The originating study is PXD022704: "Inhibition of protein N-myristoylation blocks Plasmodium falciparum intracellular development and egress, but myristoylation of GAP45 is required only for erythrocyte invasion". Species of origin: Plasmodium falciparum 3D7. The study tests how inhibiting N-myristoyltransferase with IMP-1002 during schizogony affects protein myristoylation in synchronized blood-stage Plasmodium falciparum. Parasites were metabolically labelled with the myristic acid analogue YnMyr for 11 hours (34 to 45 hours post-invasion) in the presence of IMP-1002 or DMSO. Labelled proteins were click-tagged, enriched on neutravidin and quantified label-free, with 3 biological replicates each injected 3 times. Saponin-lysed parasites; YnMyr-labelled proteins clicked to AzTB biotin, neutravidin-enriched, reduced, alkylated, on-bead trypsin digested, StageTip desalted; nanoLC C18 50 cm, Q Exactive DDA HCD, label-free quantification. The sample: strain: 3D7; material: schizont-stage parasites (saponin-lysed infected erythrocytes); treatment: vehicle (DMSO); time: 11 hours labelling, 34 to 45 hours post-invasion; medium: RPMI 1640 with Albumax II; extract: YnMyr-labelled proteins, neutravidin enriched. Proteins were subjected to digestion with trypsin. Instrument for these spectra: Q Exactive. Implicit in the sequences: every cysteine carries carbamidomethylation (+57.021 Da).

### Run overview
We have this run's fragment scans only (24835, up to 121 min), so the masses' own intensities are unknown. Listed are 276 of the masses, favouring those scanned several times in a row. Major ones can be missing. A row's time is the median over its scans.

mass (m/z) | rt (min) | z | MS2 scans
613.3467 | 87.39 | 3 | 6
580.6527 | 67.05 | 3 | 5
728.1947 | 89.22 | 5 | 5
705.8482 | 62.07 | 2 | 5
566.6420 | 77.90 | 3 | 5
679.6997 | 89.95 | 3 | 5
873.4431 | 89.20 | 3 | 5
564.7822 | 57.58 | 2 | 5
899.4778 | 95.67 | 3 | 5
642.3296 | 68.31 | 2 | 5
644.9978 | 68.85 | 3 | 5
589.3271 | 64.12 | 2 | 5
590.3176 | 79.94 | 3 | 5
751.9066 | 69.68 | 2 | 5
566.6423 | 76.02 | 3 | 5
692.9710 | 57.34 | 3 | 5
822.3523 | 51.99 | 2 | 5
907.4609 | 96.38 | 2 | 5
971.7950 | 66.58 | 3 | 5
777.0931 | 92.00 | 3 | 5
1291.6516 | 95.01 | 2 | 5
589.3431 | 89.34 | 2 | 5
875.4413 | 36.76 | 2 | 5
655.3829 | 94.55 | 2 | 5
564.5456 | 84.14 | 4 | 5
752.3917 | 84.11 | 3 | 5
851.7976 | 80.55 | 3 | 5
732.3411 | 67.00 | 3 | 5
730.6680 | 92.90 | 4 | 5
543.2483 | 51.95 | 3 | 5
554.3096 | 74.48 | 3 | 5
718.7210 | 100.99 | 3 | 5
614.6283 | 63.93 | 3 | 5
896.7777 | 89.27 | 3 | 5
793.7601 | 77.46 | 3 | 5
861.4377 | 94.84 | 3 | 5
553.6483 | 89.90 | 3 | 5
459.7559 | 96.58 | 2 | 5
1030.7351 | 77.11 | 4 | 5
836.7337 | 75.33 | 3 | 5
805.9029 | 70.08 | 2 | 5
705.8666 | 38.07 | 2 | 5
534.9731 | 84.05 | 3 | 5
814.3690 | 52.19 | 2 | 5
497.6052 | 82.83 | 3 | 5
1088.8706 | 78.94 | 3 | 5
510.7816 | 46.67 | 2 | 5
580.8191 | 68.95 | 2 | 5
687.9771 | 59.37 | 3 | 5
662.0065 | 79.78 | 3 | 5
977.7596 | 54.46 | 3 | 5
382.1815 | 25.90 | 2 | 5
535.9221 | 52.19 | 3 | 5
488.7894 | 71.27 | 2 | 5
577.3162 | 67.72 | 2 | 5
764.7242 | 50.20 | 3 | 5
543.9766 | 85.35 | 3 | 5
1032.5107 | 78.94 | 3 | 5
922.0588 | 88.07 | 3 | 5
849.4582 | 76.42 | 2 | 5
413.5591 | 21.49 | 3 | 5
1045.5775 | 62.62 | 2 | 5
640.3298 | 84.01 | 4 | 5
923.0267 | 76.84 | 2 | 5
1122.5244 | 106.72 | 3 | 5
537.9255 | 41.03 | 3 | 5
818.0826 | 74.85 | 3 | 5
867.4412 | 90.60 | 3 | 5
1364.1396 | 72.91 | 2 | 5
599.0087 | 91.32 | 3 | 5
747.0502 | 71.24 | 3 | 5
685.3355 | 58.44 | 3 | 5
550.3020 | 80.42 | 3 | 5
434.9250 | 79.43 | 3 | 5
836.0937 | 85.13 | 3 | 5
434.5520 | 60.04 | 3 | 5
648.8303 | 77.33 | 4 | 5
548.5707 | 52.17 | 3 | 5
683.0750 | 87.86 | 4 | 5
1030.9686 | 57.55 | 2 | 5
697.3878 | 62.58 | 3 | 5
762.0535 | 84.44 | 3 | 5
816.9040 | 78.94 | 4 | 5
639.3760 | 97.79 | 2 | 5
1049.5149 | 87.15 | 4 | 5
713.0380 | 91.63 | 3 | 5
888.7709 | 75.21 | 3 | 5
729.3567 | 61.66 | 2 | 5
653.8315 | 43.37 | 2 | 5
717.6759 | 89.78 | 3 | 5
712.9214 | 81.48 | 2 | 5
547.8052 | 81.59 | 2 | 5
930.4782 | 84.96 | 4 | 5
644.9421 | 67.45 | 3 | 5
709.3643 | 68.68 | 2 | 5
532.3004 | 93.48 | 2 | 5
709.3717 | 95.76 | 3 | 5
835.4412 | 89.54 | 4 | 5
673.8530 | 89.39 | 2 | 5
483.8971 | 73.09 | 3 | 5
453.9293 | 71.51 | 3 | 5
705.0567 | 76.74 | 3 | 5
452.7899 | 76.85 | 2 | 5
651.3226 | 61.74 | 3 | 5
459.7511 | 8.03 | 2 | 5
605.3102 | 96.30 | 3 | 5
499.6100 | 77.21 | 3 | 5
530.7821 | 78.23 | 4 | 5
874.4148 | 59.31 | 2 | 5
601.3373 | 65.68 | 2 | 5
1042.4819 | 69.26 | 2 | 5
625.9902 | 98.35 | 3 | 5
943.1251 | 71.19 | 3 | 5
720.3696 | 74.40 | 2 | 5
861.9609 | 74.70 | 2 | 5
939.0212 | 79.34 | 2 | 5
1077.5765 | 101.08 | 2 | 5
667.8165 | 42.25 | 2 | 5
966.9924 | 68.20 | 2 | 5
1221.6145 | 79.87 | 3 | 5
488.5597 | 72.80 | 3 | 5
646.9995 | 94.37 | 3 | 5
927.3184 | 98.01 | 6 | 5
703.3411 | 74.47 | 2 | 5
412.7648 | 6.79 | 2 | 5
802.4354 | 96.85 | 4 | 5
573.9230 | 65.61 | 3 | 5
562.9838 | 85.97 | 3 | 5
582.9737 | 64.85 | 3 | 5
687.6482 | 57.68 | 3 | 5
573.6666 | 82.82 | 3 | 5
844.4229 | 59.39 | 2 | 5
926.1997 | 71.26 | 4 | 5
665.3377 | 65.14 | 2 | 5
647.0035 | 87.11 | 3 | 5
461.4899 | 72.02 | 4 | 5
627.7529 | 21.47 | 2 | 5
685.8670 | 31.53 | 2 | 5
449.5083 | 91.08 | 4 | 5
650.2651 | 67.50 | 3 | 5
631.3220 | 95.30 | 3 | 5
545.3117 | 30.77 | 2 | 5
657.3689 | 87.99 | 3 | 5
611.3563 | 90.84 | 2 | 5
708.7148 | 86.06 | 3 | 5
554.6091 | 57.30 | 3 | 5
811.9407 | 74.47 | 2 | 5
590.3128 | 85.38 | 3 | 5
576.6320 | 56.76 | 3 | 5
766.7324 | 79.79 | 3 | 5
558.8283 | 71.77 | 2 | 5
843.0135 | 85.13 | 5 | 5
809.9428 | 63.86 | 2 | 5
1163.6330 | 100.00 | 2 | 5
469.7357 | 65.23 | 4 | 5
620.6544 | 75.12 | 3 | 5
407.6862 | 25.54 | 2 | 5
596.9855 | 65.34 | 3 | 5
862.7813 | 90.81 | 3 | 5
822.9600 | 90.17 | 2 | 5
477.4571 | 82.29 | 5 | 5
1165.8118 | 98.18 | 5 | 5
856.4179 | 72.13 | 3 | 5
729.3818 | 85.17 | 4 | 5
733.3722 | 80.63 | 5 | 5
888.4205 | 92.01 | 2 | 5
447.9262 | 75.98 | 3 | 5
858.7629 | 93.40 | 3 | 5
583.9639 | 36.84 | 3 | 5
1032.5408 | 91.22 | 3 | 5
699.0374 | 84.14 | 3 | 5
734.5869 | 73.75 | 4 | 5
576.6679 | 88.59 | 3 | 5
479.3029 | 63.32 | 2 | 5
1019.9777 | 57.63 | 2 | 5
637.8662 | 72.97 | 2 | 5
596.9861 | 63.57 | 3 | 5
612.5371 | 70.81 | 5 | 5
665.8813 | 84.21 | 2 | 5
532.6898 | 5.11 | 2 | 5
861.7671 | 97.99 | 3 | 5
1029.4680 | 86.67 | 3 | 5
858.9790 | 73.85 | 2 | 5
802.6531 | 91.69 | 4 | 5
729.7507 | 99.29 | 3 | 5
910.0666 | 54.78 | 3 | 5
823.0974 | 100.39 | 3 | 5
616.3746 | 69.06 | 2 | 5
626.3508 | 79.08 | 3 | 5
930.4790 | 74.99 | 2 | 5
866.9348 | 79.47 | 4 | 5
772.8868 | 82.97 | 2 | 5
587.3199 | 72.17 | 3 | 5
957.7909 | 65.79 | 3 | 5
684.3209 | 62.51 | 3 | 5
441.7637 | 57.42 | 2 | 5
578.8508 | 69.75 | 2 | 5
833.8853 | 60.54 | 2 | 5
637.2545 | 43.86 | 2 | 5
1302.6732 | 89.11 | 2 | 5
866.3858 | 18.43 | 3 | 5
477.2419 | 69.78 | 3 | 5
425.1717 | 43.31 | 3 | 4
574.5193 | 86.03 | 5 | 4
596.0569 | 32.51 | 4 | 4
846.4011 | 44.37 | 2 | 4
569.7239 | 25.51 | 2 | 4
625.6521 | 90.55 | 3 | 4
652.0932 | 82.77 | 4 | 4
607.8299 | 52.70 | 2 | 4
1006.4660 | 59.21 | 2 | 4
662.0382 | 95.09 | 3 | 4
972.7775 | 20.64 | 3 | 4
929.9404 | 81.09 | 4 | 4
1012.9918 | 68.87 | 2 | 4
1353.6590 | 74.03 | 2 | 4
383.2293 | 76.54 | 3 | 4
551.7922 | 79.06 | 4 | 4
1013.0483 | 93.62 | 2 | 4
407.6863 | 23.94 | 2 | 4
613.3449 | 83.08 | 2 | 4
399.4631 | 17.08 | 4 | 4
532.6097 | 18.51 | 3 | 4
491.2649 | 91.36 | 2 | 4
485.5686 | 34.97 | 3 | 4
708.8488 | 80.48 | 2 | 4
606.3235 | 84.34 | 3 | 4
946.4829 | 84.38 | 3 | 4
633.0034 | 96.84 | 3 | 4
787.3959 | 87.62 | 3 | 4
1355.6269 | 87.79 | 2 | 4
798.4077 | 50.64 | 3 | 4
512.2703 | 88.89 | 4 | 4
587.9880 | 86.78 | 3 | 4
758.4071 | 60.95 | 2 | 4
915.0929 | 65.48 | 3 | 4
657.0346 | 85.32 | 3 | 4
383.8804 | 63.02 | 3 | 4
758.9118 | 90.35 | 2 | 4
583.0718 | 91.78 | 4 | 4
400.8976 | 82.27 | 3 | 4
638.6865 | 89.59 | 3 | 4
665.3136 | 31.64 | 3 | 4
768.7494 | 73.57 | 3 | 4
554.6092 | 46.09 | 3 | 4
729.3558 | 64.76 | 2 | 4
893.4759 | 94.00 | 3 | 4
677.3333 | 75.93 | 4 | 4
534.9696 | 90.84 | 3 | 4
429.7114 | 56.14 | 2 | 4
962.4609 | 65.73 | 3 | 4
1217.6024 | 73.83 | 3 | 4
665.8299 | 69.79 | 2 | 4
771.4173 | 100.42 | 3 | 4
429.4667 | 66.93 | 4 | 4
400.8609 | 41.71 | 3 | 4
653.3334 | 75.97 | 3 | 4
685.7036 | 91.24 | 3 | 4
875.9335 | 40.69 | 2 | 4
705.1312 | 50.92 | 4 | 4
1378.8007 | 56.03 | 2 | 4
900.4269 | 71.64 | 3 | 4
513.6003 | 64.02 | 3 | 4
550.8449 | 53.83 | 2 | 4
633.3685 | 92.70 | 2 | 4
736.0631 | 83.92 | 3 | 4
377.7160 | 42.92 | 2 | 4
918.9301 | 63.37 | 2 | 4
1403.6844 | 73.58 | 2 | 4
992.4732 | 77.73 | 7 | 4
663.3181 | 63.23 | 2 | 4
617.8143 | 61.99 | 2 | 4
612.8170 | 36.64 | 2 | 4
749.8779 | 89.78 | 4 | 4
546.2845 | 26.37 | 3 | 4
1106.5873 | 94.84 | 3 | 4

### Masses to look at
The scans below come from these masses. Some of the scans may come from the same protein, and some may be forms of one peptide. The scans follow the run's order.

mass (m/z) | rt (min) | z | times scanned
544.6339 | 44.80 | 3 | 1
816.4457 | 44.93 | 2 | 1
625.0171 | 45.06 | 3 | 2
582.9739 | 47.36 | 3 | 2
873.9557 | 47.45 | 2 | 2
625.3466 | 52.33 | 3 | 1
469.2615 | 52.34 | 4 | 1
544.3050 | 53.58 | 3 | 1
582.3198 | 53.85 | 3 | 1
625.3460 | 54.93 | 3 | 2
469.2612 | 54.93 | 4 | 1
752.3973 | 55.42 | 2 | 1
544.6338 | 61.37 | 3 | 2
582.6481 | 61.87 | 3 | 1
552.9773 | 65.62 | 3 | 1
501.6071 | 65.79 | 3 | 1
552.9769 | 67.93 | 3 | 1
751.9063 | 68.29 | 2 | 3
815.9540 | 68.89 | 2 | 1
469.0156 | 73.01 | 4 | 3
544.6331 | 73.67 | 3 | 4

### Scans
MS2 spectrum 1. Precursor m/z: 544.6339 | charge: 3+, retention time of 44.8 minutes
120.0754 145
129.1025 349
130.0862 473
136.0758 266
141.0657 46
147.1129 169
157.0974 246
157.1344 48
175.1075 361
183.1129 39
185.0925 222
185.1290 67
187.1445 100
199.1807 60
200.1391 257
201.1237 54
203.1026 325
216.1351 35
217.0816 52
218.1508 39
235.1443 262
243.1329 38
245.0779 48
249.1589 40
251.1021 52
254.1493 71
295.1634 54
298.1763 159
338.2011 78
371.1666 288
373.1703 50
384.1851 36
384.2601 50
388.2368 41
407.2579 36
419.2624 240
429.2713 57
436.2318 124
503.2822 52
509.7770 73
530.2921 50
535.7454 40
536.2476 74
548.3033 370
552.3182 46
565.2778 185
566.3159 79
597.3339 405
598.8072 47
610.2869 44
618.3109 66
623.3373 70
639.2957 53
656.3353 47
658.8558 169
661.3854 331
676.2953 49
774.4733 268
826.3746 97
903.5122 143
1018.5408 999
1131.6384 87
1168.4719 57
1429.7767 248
Leading candidate: TTIANIN(deam)ELIEGSKK
Conf.: high, 99%
Protein: Merozoite surface protein 1 (MSP1, Q8I0U8)
Fragment matches: y1-H2O (129.1025), y1-NH3 (130.0862), y1 (147.1129), internal-IA-CO (157.1344), a2 (175.1075), b2-H2O (185.0925), internal-IA (185.1290), b2 (203.1026), internal-SK (216.1351), internal-N(deam)E-CO (217.0816), internal-EL (243.1329), internal-N(deam)E (245.0779), b3-H2O (298.1763), y4 (419.2624), y9²⁺ (509.7770), y5-H2O (530.2921), y5 (548.3033), y10²⁺ (566.3159), y11²⁺ (623.3373), y12²⁺ (658.8558), y6 (661.3854), y7 (774.4733), y8 (903.5122), y9 (1018.5408), y13 (1429.7767)

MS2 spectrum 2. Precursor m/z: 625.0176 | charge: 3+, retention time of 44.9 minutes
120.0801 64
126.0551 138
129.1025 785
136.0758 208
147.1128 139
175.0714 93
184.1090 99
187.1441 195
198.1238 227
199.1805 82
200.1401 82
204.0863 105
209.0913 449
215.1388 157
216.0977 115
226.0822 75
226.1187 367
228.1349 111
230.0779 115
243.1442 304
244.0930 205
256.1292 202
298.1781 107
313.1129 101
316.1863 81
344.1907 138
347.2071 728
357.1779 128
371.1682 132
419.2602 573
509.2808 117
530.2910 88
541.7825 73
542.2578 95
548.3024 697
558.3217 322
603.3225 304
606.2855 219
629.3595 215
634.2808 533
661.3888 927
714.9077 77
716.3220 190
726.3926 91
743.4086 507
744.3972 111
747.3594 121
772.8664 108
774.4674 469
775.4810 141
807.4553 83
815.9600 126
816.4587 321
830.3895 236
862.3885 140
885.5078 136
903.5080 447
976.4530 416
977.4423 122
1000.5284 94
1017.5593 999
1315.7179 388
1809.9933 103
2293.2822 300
Against scan 1, this peptide measures about 241.15 Da heavier. Recurring here: that scan's y1, y4, y5, y6, y7 and y8.
Leading candidate: NKTTIANINELIEGSKK
Conf.: high, 99%
Protein: Merozoite surface protein 1 (MSP1, Q8I0U8)
Fragment matches: y1-H2O (129.1025), y1 (147.1128), internal-TI-CO (187.1441), internal-NI-CO (200.1401), internal-TI (215.1388), internal-NE-CO (216.0977), internal-NE-H2O (226.0822), b2-NH3 (226.1187), internal-NI (228.1349), b2 (243.1442), internal-NE (244.0930), internal-TTI (316.1863), b3 (344.1907), internal-INE (357.1779), y4 (419.2602), y9²⁺ (509.2808), y5-H2O (530.2910), b10-NH3²⁺ (541.7825), y5 (548.3024), b5 (558.3217), b6 (629.3595), y6 (661.3888), y13²⁺ (714.9077), b7 (743.4086), y7 (774.4674), y15²⁺ (815.9600), y8-H2O (885.5078), y8 (903.5080), y9-NH3 (1000.5284), y9 (1017.5593), y12 (1315.7179)

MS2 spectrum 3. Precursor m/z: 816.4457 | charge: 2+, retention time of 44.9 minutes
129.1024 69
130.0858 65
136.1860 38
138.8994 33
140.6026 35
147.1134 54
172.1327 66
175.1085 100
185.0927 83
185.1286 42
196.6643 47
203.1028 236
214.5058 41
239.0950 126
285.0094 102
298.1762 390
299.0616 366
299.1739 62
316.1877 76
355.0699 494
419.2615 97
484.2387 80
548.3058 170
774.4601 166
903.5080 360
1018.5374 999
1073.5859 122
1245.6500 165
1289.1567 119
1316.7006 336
The same neutral mass as scan 1, in a different charge state and at about the same time. Recurring here: scan 1's b2, y1, y4, y5, y7, y8 and y9.
Leading candidate: TTIANIN(deam)ELIEGSKK
Conf.: high, 99%
Protein: Merozoite surface protein 1 (MSP1, Q8I0U8)
Fragment matches: y1-H2O (129.1024), y1-NH3 (130.0858), y1 (147.1134), a2 (175.1085), b2-H2O (185.0927), internal-IA (185.1286), b2 (203.1028), b3-H2O (298.1762), b3 (316.1877), y4 (419.2615), b5-NH3 (484.2387), y5 (548.3058), y7 (774.4601), y8 (903.5080), y9 (1018.5374), y11 (1245.6500), y12 (1316.7006)

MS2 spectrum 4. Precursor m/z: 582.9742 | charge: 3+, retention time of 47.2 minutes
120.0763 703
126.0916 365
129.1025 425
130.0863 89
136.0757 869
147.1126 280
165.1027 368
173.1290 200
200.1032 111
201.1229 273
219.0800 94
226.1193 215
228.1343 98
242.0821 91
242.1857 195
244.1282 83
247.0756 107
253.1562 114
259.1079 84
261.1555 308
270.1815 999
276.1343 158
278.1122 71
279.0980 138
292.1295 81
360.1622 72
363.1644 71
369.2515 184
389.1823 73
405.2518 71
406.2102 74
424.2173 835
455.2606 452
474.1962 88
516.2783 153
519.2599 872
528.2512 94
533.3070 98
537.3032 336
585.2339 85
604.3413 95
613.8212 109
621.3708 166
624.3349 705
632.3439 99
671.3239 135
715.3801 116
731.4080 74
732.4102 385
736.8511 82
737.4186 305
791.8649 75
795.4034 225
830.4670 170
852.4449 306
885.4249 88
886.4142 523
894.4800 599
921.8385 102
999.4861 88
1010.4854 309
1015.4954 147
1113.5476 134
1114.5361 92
Leading candidate: KLYQAQYDLSIYNK
Conf.: high, 99%
Protein: Merozoite surface protein 1 (MSP1, Q8I0U8)
Fragment matches: y1-H2O (129.1025), y1-NH3 (130.0863), imm(Y) (136.0757), y1 (147.1126), b2 (242.1857), y2-NH3 (244.1282), y2 (261.1555), internal-YQA (363.1644), b3 (405.2518), y3-H2O (406.2102), y3 (424.2173), b4-NH3 (516.2783), b4 (533.3070), y4 (537.3032), b5 (604.3413), y5 (624.3349), b6-NH3 (715.3801), b6 (732.4102), y6 (737.4186), y7 (852.4449), b8 (1010.4854)

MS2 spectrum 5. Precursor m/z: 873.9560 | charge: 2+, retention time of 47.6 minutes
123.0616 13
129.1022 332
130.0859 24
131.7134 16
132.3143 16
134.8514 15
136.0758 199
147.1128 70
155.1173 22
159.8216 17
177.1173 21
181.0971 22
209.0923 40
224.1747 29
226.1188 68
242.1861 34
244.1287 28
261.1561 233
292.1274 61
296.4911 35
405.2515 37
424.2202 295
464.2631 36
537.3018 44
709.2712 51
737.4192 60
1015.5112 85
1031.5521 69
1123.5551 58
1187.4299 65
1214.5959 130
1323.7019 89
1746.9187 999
The same neutral mass as scan 4, at another charge and at about the same time. The peaks in common include scan 4's b2, b3, y1, y2, y3, y4 and y6.
Leading candidate: KLYQAQYDLSIYNK
Conf.: high, 99%
Protein: Merozoite surface protein 1 (MSP1, Q8I0U8)
Fragment matches: y1-H2O (129.1022), y1-NH3 (130.0859), imm(Y) (136.0758), y1 (147.1128), b2-H2O (224.1747), b2 (242.1861), y2-NH3 (244.1287), y2 (261.1561), internal-YQ (292.1274), b3 (405.2515), y3 (424.2202), y4 (537.3018), y6 (737.4192), y8 (1015.5112), y10 (1214.5959), b11 (1323.7019), precursor (1746.9187)

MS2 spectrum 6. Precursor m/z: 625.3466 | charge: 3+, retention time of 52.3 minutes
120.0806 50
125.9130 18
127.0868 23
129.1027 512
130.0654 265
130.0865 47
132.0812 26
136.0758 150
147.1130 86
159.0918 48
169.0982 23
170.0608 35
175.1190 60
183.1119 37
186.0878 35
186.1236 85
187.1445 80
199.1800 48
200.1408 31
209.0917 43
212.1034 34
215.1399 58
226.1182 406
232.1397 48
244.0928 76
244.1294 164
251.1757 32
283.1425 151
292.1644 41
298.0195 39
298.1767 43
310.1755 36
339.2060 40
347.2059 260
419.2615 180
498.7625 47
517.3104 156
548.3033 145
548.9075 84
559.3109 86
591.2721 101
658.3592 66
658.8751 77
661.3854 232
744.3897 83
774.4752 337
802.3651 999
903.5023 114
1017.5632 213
Compared with scan 2, the neutral mass is about 0.99 Da heavier. Recurring here: scan 2's y1, y4, y5, y6, y7, y8 and y9. Moved by the same mass: scan 2's b2 to 244.1294, b5 to 559.3109, b7 to 744.3897.
Leading candidate: N(deam)KTTIANINELIEGSKK
Conf.: fairly high, 95%
Protein: Merozoite surface protein 1 (MSP1, Q8I0U8)
Fragment matches: y1-H2O (129.1027), y1-NH3 (130.0865), y1 (147.1130), b2-H2O (226.1182), b2 (244.1294), y4 (419.2615), y5 (548.3033), b5 (559.3109), y12²⁺ (658.3592), y6 (661.3854), b7 (744.3897), y7 (774.4752), y8 (903.5023), y9 (1017.5632)

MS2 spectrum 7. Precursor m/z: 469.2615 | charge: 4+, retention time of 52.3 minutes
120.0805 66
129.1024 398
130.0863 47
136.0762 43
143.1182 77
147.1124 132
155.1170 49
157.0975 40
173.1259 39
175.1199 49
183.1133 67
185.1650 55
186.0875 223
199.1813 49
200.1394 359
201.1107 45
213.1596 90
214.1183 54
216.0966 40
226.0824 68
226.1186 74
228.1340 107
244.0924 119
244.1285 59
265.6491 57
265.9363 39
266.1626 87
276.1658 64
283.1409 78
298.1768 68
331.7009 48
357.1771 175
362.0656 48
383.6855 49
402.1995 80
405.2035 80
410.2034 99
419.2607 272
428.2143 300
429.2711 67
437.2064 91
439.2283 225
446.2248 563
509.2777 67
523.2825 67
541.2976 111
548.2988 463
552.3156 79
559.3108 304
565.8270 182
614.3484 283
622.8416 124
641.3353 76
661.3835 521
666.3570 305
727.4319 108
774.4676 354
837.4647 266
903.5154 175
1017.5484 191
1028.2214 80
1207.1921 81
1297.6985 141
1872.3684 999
The same neutral mass as scan 6, at another charge and at about the same time. Shared peaks include that scan's b5, y1, y4, y5, y6, y7, y8 and y9.
Leading candidate: N(deam)KTTIANINELIEGSKK
Conf.: high, 98%
Protein: Merozoite surface protein 1 (MSP1, Q8I0U8)
Fragment matches: y1-H2O (129.1024), y1-NH3 (130.0863), y1 (147.1124), internal-AN (186.0875), internal-NI-CO (200.1394), internal-NE-CO (216.0966), internal-NE-H2O (226.0824), b2-H2O (226.1186), internal-NI (228.1340), internal-NE (244.0924), b2 (244.1285), y5-H2O²⁺ (265.6491), internal-INE (357.1771), internal-EGSK (402.1995), y4 (419.2607), b4-H2O (428.2143), b4 (446.2248), y9²⁺ (509.2777), b5-H2O (541.2976), y5 (548.2988), b5 (559.3108), y10²⁺ (565.8270), y11²⁺ (622.8416), y6 (661.3835), y7 (774.4676), y8 (903.5154), y9 (1017.5484), y12-H2O (1297.6985)

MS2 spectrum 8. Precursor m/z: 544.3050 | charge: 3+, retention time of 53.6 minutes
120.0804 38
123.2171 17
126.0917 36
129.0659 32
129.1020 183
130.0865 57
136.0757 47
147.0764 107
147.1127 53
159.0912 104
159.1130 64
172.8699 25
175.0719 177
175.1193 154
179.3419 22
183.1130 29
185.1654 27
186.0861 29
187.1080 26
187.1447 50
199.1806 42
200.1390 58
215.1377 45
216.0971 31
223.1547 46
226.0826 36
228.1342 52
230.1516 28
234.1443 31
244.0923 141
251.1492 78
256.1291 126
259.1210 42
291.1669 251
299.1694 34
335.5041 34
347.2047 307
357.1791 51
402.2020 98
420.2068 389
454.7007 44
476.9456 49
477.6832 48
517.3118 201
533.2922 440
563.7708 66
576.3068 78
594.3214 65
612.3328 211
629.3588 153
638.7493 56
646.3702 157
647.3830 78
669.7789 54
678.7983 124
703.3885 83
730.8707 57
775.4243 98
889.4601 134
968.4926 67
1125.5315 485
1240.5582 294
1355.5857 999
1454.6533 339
Leading candidate: KTTIANINELIEGSK
Conf.: high, 99%
Protein: Merozoite surface protein 1 (MSP1, Q8I0U8)
Fragment matches: y1-H2O (129.1020), y1-NH3 (130.0865), y1 (147.1127), b2 (230.1516), y2 (234.1443), y3 (291.1669), internal-IAN (299.1694), internal-INE (357.1791), y4-H2O (402.2020), y4 (420.2068), y5 (533.2922), y11²⁺ (594.3214), b6-NH3 (612.3328), b6 (629.3588), y6 (646.3702), y7 (775.4243), y8 (889.4601), b9-NH3 (968.4926)

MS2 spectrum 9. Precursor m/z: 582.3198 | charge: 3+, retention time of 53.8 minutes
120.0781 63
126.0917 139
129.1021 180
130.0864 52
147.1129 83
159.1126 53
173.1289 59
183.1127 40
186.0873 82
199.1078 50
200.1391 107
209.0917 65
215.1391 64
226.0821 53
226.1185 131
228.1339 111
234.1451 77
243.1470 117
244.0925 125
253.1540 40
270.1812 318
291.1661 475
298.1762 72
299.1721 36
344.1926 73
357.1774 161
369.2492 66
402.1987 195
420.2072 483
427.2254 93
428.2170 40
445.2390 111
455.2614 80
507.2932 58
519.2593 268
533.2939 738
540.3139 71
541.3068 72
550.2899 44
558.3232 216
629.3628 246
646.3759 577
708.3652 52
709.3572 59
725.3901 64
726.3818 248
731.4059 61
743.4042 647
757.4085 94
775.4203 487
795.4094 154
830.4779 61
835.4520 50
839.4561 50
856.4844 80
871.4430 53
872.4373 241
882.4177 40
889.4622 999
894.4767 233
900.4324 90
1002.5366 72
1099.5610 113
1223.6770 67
Compared with scan 8, this peptide measures about 114.04 Da heavier. Shared peaks include that scan's y1, y2, y3, y4, y5, y6, y7 and y8. Moved by the same mass: that scan's b2 to 344.1926 (b3 here), b6 to 743.4042 (b7 here).
Leading candidate: NKTTIANINELIEGSK
Conf.: high, 99%
Protein: Merozoite surface protein 1 (MSP1, Q8I0U8)
Fragment matches: y1-H2O (129.1021), y1-NH3 (130.0864), y1 (147.1129), internal-AN (186.0873), internal-NI-CO (200.1391), internal-TI (215.1391), internal-NE-H2O (226.0821), b2-NH3 (226.1185), internal-NI (228.1339), y2 (234.1451), b2 (243.1470), internal-NE (244.0925), y3 (291.1661), internal-IAN (299.1721), b3 (344.1926), internal-INE (357.1774), y4-H2O (402.1987), y4 (420.2072), b4-H2O (427.2254), b4-NH3 (428.2170), b4 (445.2390), y5 (533.2939), b5-H2O (540.3139), b10²⁺ (550.2899), b5 (558.3232), b6 (629.3628), y6 (646.3759), b7-H2O (725.3901), b7-NH3 (726.3818), b7 (743.4042), y7-H2O (757.4085), y7 (775.4203), b8-NH3 (839.4561), b8 (856.4844), y8-H2O (871.4430), y8-NH3 (872.4373), y8 (889.4622), y9 (1002.5366), b10 (1099.5610)

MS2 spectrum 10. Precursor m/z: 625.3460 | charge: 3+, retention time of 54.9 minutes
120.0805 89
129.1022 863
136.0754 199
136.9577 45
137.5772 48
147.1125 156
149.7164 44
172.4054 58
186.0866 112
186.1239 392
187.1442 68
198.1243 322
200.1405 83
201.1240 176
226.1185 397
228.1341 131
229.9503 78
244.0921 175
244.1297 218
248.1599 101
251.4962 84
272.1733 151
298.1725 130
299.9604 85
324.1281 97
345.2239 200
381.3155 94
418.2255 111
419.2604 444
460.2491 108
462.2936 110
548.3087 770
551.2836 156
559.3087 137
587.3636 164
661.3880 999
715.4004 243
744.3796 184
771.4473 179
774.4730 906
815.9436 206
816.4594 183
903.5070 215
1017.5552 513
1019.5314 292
Same neutral mass as scan 7, in a different charge state, but 3 min later. Shared peaks include that scan's b5, y1, y4, y5, y6, y7, y8 and y9.
Leading candidate: N(deam)KTTIANINELIEGSKK
Conf.: fairly high, 95%
Protein: Merozoite surface protein 1 (MSP1, Q8I0U8)
Fragment matches: y1-H2O (129.1022), y1 (147.1125), internal-AN (186.0866), internal-NI-CO (200.1405), b2-H2O (226.1185), internal-NI (228.1341), internal-NE (244.0921), b2 (244.1297), y4 (419.2604), y5 (548.3087), b5 (559.3087), y6 (661.3880), b7 (744.3796), y7 (774.4730), y15²⁺ (815.9436), y8 (903.5070), y9 (1017.5552)

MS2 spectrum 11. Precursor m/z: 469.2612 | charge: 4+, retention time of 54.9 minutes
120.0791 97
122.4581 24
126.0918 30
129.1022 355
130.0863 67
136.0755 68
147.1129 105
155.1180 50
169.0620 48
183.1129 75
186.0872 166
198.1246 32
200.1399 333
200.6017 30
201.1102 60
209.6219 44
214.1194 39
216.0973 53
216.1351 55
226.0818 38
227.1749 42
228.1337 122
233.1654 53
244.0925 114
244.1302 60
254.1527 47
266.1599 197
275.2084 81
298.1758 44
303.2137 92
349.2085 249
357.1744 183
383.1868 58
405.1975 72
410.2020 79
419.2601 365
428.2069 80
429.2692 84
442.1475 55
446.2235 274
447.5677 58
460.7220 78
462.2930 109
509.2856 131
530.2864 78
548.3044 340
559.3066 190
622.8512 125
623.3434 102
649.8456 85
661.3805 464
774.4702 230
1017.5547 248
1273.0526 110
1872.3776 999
Same neutral mass as scan 10, in a different charge state and at about the same time. Shared peaks include scan 10's b2, b5, y1, y4, y5, y6, y7 and y9.
Leading candidate: N(deam)KTTIANINELIEGSKK
Conf.: high, 98%
Protein: Merozoite surface protein 1 (MSP1, Q8I0U8)
Fragment matches: y1-H2O (129.1022), y1-NH3 (130.0863), y1 (147.1129), a2 (216.1351), b2 (244.1302), y2 (275.2084), internal-INE (357.1744), y4 (419.2601), b4-H2O (428.2069), b4 (446.2235), y9²⁺ (509.2856), y5-H2O (530.2864), y5 (548.3044), b5 (559.3066), y11²⁺ (622.8512), y12-NH3²⁺ (649.8456), y6 (661.3805), y7 (774.4702), y9 (1017.5547)

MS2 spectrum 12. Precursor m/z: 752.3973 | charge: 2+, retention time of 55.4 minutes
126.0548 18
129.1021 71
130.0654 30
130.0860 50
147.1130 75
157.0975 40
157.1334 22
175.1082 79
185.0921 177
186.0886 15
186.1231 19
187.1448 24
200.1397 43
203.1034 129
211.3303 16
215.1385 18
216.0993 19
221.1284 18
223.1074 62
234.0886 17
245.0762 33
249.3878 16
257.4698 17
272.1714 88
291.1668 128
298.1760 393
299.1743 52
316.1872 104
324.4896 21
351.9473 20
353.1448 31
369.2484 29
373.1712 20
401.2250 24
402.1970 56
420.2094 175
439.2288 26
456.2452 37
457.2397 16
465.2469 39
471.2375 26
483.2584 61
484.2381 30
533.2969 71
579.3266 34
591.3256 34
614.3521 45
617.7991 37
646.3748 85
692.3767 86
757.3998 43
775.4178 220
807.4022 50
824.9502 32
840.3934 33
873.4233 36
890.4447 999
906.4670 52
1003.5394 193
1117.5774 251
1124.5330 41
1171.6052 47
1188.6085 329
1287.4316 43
Against scan 3, this peptide measures about 128.10 Da lighter. Shared peaks include that scan's b2, b3 and y1. Moved by the same mass: scan 3's y4 to 291.1668 (y3 here), y5 to 420.2094 (y4 here), y7 to 646.3748 (y6 here), y8 to 775.4178 (y7 here), y9 to 890.4447 (y8 here).
Leading candidate: TTIANIN(deam)ELIEGSK
Conf.: high, 99%
Protein: Merozoite surface protein 1 (MSP1, Q8I0U8)
Fragment matches: y1-H2O (129.1021), y1-NH3 (130.0860), y1 (147.1130), a2 (175.1082), b2-H2O (185.0921), internal-AN (186.0886), internal-TI-CO (187.1448), b2 (203.1034), internal-TI (215.1385), internal-N(deam)E (245.0762), y3 (291.1668), b3-H2O (298.1760), internal-IAN (299.1743), b3 (316.1872), y4-H2O (402.1970), y4 (420.2094), b5-H2O (483.2584), b5-NH3 (484.2381), y5 (533.2969), b6 (614.3521), y6 (646.3748), y7-H2O (757.3998), y7 (775.4178), y8-NH3 (873.4233), y8 (890.4447), y9 (1003.5394), y10 (1117.5774), y11 (1188.6085)

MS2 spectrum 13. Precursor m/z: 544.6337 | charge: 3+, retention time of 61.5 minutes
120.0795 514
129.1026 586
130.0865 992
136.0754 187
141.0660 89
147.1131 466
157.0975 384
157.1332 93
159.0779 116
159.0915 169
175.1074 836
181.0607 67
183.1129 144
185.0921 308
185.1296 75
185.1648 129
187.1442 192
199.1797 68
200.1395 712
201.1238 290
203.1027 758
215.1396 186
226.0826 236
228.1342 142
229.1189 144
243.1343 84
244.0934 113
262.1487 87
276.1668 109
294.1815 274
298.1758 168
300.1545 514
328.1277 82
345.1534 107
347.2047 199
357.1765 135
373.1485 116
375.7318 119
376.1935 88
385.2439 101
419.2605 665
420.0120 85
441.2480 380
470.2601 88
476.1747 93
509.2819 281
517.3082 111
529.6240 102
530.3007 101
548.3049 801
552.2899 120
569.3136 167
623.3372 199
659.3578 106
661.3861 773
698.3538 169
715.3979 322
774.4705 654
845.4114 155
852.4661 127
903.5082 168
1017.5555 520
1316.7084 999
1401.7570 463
Same precursor as scan 1, but 17 min later. A modification may sit on another residue here, which would move the fragments between the two sites. The peaks in common include scan 1's b2, y1, y4, y5, y6, y7, y8 and y11²⁺.
Leading candidate: TTIAN(deam)INELIEGSKK
Conf.: high, 98%
Protein: Merozoite surface protein 1 (MSP1, Q8I0U8)
Fragment matches: y1-H2O (129.1026), y1-NH3 (130.0865), y1 (147.1131), internal-IA-CO (157.1332), a2 (175.1074), b2-H2O (185.0921), internal-IA (185.1296), internal-TI-CO (187.1442), internal-IN-CO (200.1395), internal-N(deam)I-CO (201.1238), b2 (203.1027), internal-TI (215.1396), internal-NE-H2O (226.0826), internal-IN (228.1342), internal-N(deam)I (229.1189), internal-EL (243.1343), internal-NE (244.0934), b3-H2O (298.1758), internal-IAN(deam) (300.1545), internal-INE (357.1765), y4 (419.2605), internal-INEL (470.2601), y9²⁺ (509.2819), y5 (548.3049), y11²⁺ (623.3372), y6 (661.3861), y13²⁺ (715.3979), y7 (774.4705), y8 (903.5082), y9 (1017.5555), y12 (1316.7084)

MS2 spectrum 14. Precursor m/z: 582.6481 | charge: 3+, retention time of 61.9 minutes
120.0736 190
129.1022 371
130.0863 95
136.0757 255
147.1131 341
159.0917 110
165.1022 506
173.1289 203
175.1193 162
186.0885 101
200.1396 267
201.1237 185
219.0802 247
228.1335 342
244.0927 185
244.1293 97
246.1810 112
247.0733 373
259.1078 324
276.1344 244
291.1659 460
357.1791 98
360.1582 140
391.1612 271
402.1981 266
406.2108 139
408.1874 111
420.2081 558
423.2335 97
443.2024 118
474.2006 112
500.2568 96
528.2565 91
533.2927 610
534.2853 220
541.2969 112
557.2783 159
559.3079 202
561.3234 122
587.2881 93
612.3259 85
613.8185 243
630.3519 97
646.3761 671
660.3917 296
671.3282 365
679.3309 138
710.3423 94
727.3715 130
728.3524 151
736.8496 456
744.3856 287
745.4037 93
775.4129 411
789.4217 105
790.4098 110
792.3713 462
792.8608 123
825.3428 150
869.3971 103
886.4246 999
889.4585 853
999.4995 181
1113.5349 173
Compared with scan 9, this peptide measures about 0.98 Da heavier. Shared peaks include that scan's y1, y3, y4, y5, y6, y7 and y8. Shifted by that mass: scan 9's b2 to 244.1293, b5 to 559.3079, b6 to 630.3519, b7 to 744.3856.
Leading candidate: N(deam)KTTIANINELIEGSK
Conf.: high, 98%
Protein: Merozoite surface protein 1 (MSP1, Q8I0U8)
Fragment matches: y1-H2O (129.1022), y1-NH3 (130.0863), y1 (147.1131), b2 (244.1293), y3 (291.1659), internal-INE (357.1791), y4-H2O (402.1981), y4 (420.2081), y5 (533.2927), b5-H2O (541.2969), b5 (559.3079), b6-H2O (612.3259), b6 (630.3519), y6 (646.3761), b7 (744.3856), y7 (775.4129), y8 (889.4585)

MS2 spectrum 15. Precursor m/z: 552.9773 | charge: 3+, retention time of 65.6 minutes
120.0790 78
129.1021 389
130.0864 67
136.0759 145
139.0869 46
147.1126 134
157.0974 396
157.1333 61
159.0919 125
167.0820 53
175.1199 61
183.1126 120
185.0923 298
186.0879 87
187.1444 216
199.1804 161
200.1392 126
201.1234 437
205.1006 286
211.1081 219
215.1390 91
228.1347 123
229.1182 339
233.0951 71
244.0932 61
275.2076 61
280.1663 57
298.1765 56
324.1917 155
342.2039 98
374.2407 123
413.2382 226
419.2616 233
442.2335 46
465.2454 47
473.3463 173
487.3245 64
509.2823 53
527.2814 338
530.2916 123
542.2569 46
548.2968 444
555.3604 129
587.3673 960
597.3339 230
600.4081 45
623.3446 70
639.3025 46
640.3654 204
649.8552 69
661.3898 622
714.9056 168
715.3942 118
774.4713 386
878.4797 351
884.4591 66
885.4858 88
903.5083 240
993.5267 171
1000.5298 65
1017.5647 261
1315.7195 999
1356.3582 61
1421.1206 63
Relative to scan 1, the neutral mass is about 25.03 Da heavier. Shared peaks include that scan's y1, y4, y6, y7 and y8.
Leading candidate: (+26)-TTIANINELIEGSKK
Conf.: fairly high, 85%
Protein: Merozoite surface protein 1 (MSP1, Q8I0U8)
Fragment matches: y1-H2O (129.1021), y1-NH3 (130.0864), y1 (147.1126), internal-AN (186.0879), internal-TI-CO (187.1444), internal-NI-CO (200.1392), a2 (201.1234), b2-H2O (211.1081), internal-TI (215.1390), internal-NI (228.1347), b2 (229.1182), internal-NE (244.0932), y2 (275.2076), b3-H2O (324.1917), b3 (342.2039), b4 (413.2382), y4 (419.2616), y9²⁺ (509.2823), b5 (527.2814), y5-H2O (530.2916), b6-NH3 (623.3446), b6 (640.3654), y12-NH3²⁺ (649.8552), y6 (661.3898), y13²⁺ (714.9056), y7 (774.4713), y8 (903.5083), y9-NH3 (1000.5298), y9 (1017.5647), y12 (1315.7195)

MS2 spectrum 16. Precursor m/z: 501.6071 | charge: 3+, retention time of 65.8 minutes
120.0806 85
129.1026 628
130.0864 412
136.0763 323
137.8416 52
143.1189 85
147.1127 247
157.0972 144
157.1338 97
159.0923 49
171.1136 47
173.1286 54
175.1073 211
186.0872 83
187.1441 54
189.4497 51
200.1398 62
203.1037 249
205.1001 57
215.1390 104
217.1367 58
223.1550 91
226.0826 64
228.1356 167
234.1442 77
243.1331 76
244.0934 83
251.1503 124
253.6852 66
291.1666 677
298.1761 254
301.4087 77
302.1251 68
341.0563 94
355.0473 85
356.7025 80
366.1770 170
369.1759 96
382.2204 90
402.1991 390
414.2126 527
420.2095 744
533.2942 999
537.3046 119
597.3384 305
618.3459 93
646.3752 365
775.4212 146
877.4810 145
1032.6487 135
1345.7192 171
Compared with scan 12, this peptide measures about 0.98 Da lighter. The peaks in common include scan 12's b2, y1, y3, y4, y5, y6 and y7.
Leading candidate: TTIANINELIEGSK
Conf.: high, 99%
Protein: Merozoite surface protein 1 (MSP1, Q8I0U8)
Fragment matches: y1-H2O (129.1026), y1-NH3 (130.0864), y1 (147.1127), a2 (175.1073), internal-AN (186.0872), internal-TI-CO (187.1441), internal-NI-CO (200.1398), b2 (203.1037), internal-TI (215.1390), internal-NE-H2O (226.0826), internal-NI (228.1356), y2 (234.1442), internal-EL (243.1331), internal-NE (244.0934), y3 (291.1666), b3-H2O (298.1761), y4-H2O (402.1991), y4 (420.2095), y5 (533.2942), y6 (646.3752), y7 (775.4212)

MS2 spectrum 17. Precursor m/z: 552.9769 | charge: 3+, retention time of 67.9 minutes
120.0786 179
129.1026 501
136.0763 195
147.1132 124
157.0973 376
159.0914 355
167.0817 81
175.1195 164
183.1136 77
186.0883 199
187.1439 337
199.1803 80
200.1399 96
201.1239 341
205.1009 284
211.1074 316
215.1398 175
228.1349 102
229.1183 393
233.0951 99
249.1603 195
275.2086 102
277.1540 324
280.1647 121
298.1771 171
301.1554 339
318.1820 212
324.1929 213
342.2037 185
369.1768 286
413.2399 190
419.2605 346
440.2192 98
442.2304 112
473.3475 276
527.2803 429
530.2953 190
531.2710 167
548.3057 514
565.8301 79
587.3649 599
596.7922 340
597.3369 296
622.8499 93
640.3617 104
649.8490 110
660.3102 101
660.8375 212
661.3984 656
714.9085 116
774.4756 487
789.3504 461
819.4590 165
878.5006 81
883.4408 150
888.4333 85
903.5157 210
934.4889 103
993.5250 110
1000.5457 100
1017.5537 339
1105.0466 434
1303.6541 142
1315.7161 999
The same precursor as scan 15, but 2 min later. Shared peaks include that scan's y2, y4, y6, y7, y8, y9, y12 and y13²⁺.
Leading candidate: (+26)-TTIANINELIEGSKK
Conf.: fairly high, 90%
Protein: Merozoite surface protein 1 (MSP1, Q8I0U8)
Fragment matches: y1-H2O (129.1026), y1 (147.1132), internal-AN (186.0883), internal-TI-CO (187.1439), internal-NI-CO (200.1399), a2 (201.1239), b2-H2O (211.1074), internal-TI (215.1398), internal-NI (228.1349), b2 (229.1183), y2 (275.2086), b3-H2O (324.1929), b3 (342.2037), b4 (413.2399), y4 (419.2605), b5 (527.2803), y5-H2O (530.2953), y5-NH3 (531.2710), y5 (548.3057), y10²⁺ (565.8301), y11²⁺ (622.8499), b6 (640.3617), y12-NH3²⁺ (649.8490), y6 (661.3984), y13²⁺ (714.9085), y7 (774.4756), b8 (883.4408), y8 (903.5157), y9-NH3 (1000.5457), y9 (1017.5537), y12 (1315.7161)

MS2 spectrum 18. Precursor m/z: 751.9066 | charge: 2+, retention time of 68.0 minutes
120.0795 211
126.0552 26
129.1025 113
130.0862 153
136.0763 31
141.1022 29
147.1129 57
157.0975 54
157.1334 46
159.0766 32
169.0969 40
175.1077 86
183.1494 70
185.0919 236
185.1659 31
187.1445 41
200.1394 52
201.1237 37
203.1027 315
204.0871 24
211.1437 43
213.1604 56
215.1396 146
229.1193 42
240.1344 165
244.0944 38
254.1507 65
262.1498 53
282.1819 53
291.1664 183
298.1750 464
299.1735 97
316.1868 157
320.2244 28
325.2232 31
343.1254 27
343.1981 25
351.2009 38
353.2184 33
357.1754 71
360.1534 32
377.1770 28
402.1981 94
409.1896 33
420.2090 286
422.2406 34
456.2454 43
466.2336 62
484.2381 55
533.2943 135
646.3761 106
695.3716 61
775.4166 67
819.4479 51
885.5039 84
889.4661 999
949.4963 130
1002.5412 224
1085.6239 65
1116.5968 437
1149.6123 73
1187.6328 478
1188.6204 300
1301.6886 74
Same neutral mass as scan 16, in a different charge state, but 2 min later. Shared peaks include that scan's b2, y1, y3, y4, y5, y6 and y7.
Leading candidate: TTIANINELIEGSK
Conf.: high, 99%
Protein: Merozoite surface protein 1 (MSP1, Q8I0U8)
Fragment matches: y1-H2O (129.1025), y1-NH3 (130.0862), y1 (147.1129), a2 (175.1077), b2-H2O (185.0919), internal-TI-CO (187.1445), b2 (203.1027), internal-TI (215.1396), internal-NE (244.0944), y3 (291.1664), b3-H2O (298.1750), internal-IAN (299.1735), b3 (316.1868), internal-INE (357.1754), y4-H2O (402.1981), y4 (420.2090), b5-NH3 (484.2381), y5 (533.2943), y6 (646.3761), y7 (775.4166), y8 (889.4661), y9 (1002.5412), y10 (1116.5968), y11 (1187.6328)

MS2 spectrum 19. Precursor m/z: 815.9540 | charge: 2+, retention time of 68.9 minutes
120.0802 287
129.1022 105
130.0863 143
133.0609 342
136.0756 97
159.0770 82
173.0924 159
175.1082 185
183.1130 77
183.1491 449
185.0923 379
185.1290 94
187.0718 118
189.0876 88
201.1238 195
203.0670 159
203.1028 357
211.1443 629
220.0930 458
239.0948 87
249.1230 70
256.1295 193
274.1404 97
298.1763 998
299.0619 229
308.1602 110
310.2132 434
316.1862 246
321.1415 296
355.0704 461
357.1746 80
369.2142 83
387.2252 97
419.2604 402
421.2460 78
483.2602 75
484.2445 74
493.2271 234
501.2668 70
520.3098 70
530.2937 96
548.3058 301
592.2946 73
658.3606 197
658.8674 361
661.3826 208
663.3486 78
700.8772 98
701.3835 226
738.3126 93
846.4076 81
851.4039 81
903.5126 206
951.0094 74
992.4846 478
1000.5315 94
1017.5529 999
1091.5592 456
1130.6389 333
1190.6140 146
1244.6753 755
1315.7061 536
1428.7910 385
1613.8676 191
Compared with scan 3, the neutral mass is about 0.98 Da lighter. Shared peaks include that scan's b2, b3, y4, y5 and y8. Moved by the same mass: that scan's y9 to 1017.5529, y11 to 1244.6753, y12 to 1315.7061.
Leading candidate: TTIANINELIEGSKK
Conf.: high, 99%
Protein: Merozoite surface protein 1 (MSP1, Q8I0U8)
Fragment matches: y1-H2O (129.1022), y1-NH3 (130.0863), internal-EG-CO (159.0770), a2 (175.1082), b2-H2O (185.0923), internal-IA (185.1290), internal-EG (187.0718), b2 (203.1028), b3-H2O (298.1763), b3 (316.1862), internal-INE (357.1746), b4-H2O (369.2142), b4 (387.2252), y4 (419.2604), b5-H2O (483.2602), b5-NH3 (484.2445), b5 (501.2668), y5-H2O (530.2937), y5 (548.3058), y12²⁺ (658.3606), y6 (661.3826), y8 (903.5126), y9-NH3 (1000.5315), y9 (1017.5529), y10 (1130.6389), y11 (1244.6753), y12 (1315.7061), y13 (1428.7910)

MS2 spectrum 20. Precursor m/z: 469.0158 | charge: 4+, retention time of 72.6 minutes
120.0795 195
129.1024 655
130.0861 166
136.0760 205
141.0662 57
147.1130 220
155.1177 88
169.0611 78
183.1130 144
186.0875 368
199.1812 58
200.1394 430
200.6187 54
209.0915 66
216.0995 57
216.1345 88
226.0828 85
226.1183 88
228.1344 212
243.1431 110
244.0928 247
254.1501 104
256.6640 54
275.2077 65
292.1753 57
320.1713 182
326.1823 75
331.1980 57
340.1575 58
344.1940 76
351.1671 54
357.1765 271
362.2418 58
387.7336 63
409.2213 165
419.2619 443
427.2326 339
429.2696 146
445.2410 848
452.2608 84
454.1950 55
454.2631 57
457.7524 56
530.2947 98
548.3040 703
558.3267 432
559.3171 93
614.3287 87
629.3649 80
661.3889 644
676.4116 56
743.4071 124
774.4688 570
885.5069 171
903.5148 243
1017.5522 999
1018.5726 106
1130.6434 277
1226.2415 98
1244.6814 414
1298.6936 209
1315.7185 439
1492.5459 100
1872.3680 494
The same neutral mass as scan 2, at another charge, but 28 min later. Recurring here: scan 2's y1, y4, y5, y6, y7, y8, y9 and y12.
Leading candidate: NKTTIANINELIEGSKK
Conf.: high, 99%
Protein: Merozoite surface protein 1 (MSP1, Q8I0U8)
Fragment matches: y1-H2O (129.1024), y1-NH3 (130.0861), y1 (147.1130), internal-AN (186.0875), internal-NI-CO (200.1394), internal-NE-CO (216.0995), internal-SK (216.1345), internal-NE-H2O (226.0828), b2-NH3 (226.1183), internal-NI (228.1344), b2 (243.1431), internal-NE (244.0928), y2 (275.2077), b3-H2O (326.1823), y6²⁺ (331.1980), b3 (344.1940), internal-INE (357.1765), y3 (362.2418), y7²⁺ (387.7336), y4 (419.2619), b4-H2O (427.2326), b4 (445.2410), y8²⁺ (452.2608), y5-H2O (530.2947), y5 (548.3040), b5 (558.3267), y11-NH3²⁺ (614.3287), b6 (629.3649), y6 (661.3889), b7 (743.4071), y7 (774.4688), y8-H2O (885.5069), y8 (903.5148), y9 (1017.5522), y10 (1130.6434), y11 (1244.6814), y12-NH3 (1298.6936), y12 (1315.7185)

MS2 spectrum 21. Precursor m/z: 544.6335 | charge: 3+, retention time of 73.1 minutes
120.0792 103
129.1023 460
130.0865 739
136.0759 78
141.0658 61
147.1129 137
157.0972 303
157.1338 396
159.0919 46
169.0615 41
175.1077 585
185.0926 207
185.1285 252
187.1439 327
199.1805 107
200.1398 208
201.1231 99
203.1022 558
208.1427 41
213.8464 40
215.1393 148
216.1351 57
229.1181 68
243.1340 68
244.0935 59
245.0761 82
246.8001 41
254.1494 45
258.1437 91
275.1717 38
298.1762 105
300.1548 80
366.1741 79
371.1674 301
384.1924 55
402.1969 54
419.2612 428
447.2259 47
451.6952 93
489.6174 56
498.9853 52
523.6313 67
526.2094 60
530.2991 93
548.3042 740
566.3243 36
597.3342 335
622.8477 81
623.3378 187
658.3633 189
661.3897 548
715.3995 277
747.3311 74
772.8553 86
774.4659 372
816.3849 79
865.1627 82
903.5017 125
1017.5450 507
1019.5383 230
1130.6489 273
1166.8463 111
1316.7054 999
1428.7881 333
Same precursor as scan 13, but 12 min later. The peaks in common include scan 13's y4, y5, y6, y7, y9, y11²⁺, y12 and y13²⁺.
Leading candidate: TTIAN(deam)INELIEGSKK
Conf.: fairly high, 95%
Protein: Merozoite surface protein 1 (MSP1, Q8I0U8)
Fragment matches: y1-H2O (129.1023), y1-NH3 (130.0865), y1 (147.1129), internal-IA-CO (157.1338), a2 (175.1077), b2-H2O (185.0926), internal-IA (185.1285), internal-TI-CO (187.1439), internal-N(deam)I-CO (201.1231), b2 (203.1022), internal-TI (215.1393), internal-SK (216.1351), internal-N(deam)I (229.1181), internal-EL (243.1340), internal-NE (244.0935), b3-H2O (298.1762), internal-IAN(deam) (300.1548), internal-EGSK (402.1969), y4 (419.2612), y5-H2O (530.2991), y5 (548.3042), y11²⁺ (623.3378), y6 (661.3897), y13²⁺ (715.3995), y7 (774.4659), y9 (1017.5450), y10 (1130.6489), y12 (1316.7054)

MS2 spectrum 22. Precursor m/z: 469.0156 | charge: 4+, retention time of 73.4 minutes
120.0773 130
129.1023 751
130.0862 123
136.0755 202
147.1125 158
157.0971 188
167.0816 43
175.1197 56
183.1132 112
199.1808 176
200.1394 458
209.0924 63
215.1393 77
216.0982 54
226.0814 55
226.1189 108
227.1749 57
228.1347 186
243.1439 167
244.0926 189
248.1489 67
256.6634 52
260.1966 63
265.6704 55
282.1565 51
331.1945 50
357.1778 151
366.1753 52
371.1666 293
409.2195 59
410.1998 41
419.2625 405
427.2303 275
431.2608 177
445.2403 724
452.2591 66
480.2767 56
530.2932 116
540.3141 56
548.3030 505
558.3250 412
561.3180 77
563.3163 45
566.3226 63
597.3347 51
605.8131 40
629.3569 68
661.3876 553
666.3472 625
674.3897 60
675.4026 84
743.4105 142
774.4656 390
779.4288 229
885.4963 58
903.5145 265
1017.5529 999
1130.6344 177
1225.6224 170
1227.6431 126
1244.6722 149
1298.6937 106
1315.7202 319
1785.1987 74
The same precursor as scan 20. The peaks in common include scan 20's y6²⁺, y7, y8, y8²⁺, y9, y10, y11 and y12.
Leading candidate: NKTTIANINELIEGSKK
Conf.: high, 99%
Protein: Merozoite surface protein 1 (MSP1, Q8I0U8)
Fragment matches: y1-H2O (129.1023), y1-NH3 (130.0862), y1 (147.1125), internal-LI-CO (199.1808), internal-NI-CO (200.1394), internal-TI (215.1393), internal-NE-CO (216.0982), internal-NE-H2O (226.0814), b2-NH3 (226.1189), internal-LI (227.1749), internal-NI (228.1347), b2 (243.1439), internal-NE (244.0926), y6²⁺ (331.1945), internal-INE (357.1778), y4 (419.2625), b4-H2O (427.2303), b4 (445.2403), y8²⁺ (452.2591), y5-H2O (530.2932), b5-H2O (540.3141), y5 (548.3030), b5 (558.3250), b6 (629.3569), y6 (661.3876), b7 (743.4105), y7 (774.4656), y8-H2O (885.4963), y8 (903.5145), y9 (1017.5529), y10 (1130.6344), y11-NH3 (1227.6431), y11 (1244.6722), y12-NH3 (1298.6937), y12 (1315.7202)

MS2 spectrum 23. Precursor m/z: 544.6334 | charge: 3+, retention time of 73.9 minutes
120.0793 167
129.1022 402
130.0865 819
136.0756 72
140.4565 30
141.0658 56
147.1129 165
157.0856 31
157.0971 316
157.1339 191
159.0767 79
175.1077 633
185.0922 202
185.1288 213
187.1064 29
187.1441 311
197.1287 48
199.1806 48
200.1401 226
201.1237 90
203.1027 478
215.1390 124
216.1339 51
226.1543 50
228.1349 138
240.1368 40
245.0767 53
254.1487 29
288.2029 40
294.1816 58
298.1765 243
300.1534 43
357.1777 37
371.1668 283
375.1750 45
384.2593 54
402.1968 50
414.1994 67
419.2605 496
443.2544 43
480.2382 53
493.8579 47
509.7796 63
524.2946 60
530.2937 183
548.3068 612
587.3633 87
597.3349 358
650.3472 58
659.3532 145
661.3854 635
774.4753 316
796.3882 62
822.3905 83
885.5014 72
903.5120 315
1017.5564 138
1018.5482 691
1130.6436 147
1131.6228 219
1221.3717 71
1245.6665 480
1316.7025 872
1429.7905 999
The same precursor as scan 21. A modification may sit on another residue here, which would move the fragments between the two sites. Shared peaks include scan 21's b2, y1, y4, y5, y6, y7 and y12.
Leading candidate: TTIANIN(deam)ELIEGSKK
Conf.: medium, 80%
Competing matches: TTIAN(deam)INELIEGSKK [very low, 20%]
Localization is not certain.
Protein: Merozoite surface protein 1 (MSP1, Q8I0U8)
Fragment matches under the best match: y1-H2O (129.1022), y1-NH3 (130.0865), y1 (147.1129), internal-IA-CO (157.1339), a2 (175.1077), b2-H2O (185.0922), internal-IA (185.1288), internal-TI-CO (187.1441), internal-TI-H2O (197.1287), internal-NI-CO (200.1401), b2 (203.1027), internal-TI (215.1390), internal-SK (216.1339), internal-NI (228.1349), internal-N(deam)E (245.0767), b3-H2O (298.1765), internal-IEG (300.1534), internal-EGSK (402.1968), internal-ANIN(deam) (414.1994), y4 (419.2605), y8-H2O²⁺ (443.2544), y9²⁺ (509.7796), y5-H2O (530.2937), y5 (548.3068), b6-NH3 (597.3349), y12-NH3²⁺ (650.3472), y6 (661.3854), y7 (774.4753), y8-H2O (885.5014), y8 (903.5120), y9 (1018.5482), y10 (1131.6228), y11 (1245.6665), y12 (1316.7025), y13 (1429.7905)

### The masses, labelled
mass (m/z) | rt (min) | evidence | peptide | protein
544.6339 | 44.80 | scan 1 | TTIANIN(deam)ELIEGSKK | MSP1
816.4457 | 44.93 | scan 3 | TTIANIN(deam)ELIEGSKK | MSP1
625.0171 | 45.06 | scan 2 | NKTTIANINELIEGSKK | MSP1
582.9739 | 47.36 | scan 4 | KLYQAQYDLSIYNK | MSP1
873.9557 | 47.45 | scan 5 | KLYQAQYDLSIYNK | MSP1
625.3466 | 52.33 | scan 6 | N(deam)KTTIANINELIEGSKK | MSP1
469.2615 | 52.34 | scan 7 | N(deam)KTTIANINELIEGSKK | MSP1
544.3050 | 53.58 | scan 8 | KTTIANINELIEGSK | MSP1
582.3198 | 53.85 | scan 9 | NKTTIANINELIEGSK | MSP1
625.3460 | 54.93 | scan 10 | N(deam)KTTIANINELIEGSKK | MSP1
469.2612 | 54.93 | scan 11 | N(deam)KTTIANINELIEGSKK | MSP1
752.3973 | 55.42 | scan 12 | TTIANIN(deam)ELIEGSK | MSP1
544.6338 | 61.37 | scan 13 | TTIAN(deam)INELIEGSKK | MSP1
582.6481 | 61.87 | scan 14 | N(deam)KTTIANINELIEGSK | MSP1
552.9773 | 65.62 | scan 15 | (+26)-TTIANINELIEGSKK | MSP1
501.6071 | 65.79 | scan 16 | TTIANINELIEGSK | MSP1
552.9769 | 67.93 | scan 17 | (+26)-TTIANINELIEGSKK | MSP1
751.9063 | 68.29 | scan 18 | TTIANINELIEGSK | MSP1
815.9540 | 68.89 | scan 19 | TTIANINELIEGSKK | MSP1
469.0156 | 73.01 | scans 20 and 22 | NKTTIANINELIEGSKK | MSP1
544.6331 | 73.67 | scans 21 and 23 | TTIAN(deam)INELIEGSKK | MSP1

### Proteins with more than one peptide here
- Scans 1, 2, 3, 4, 5, 6, 7, 8, 9, 10, 11, 12, 13, 14, 15, 16, 17, 18, 19, 20, 21, 22 and 23: 6 peptides of Merozoite surface protein 1 (MSP1, Q8I0U8). These scans cover residues 260-276 and 292-305 of its 1720 residues.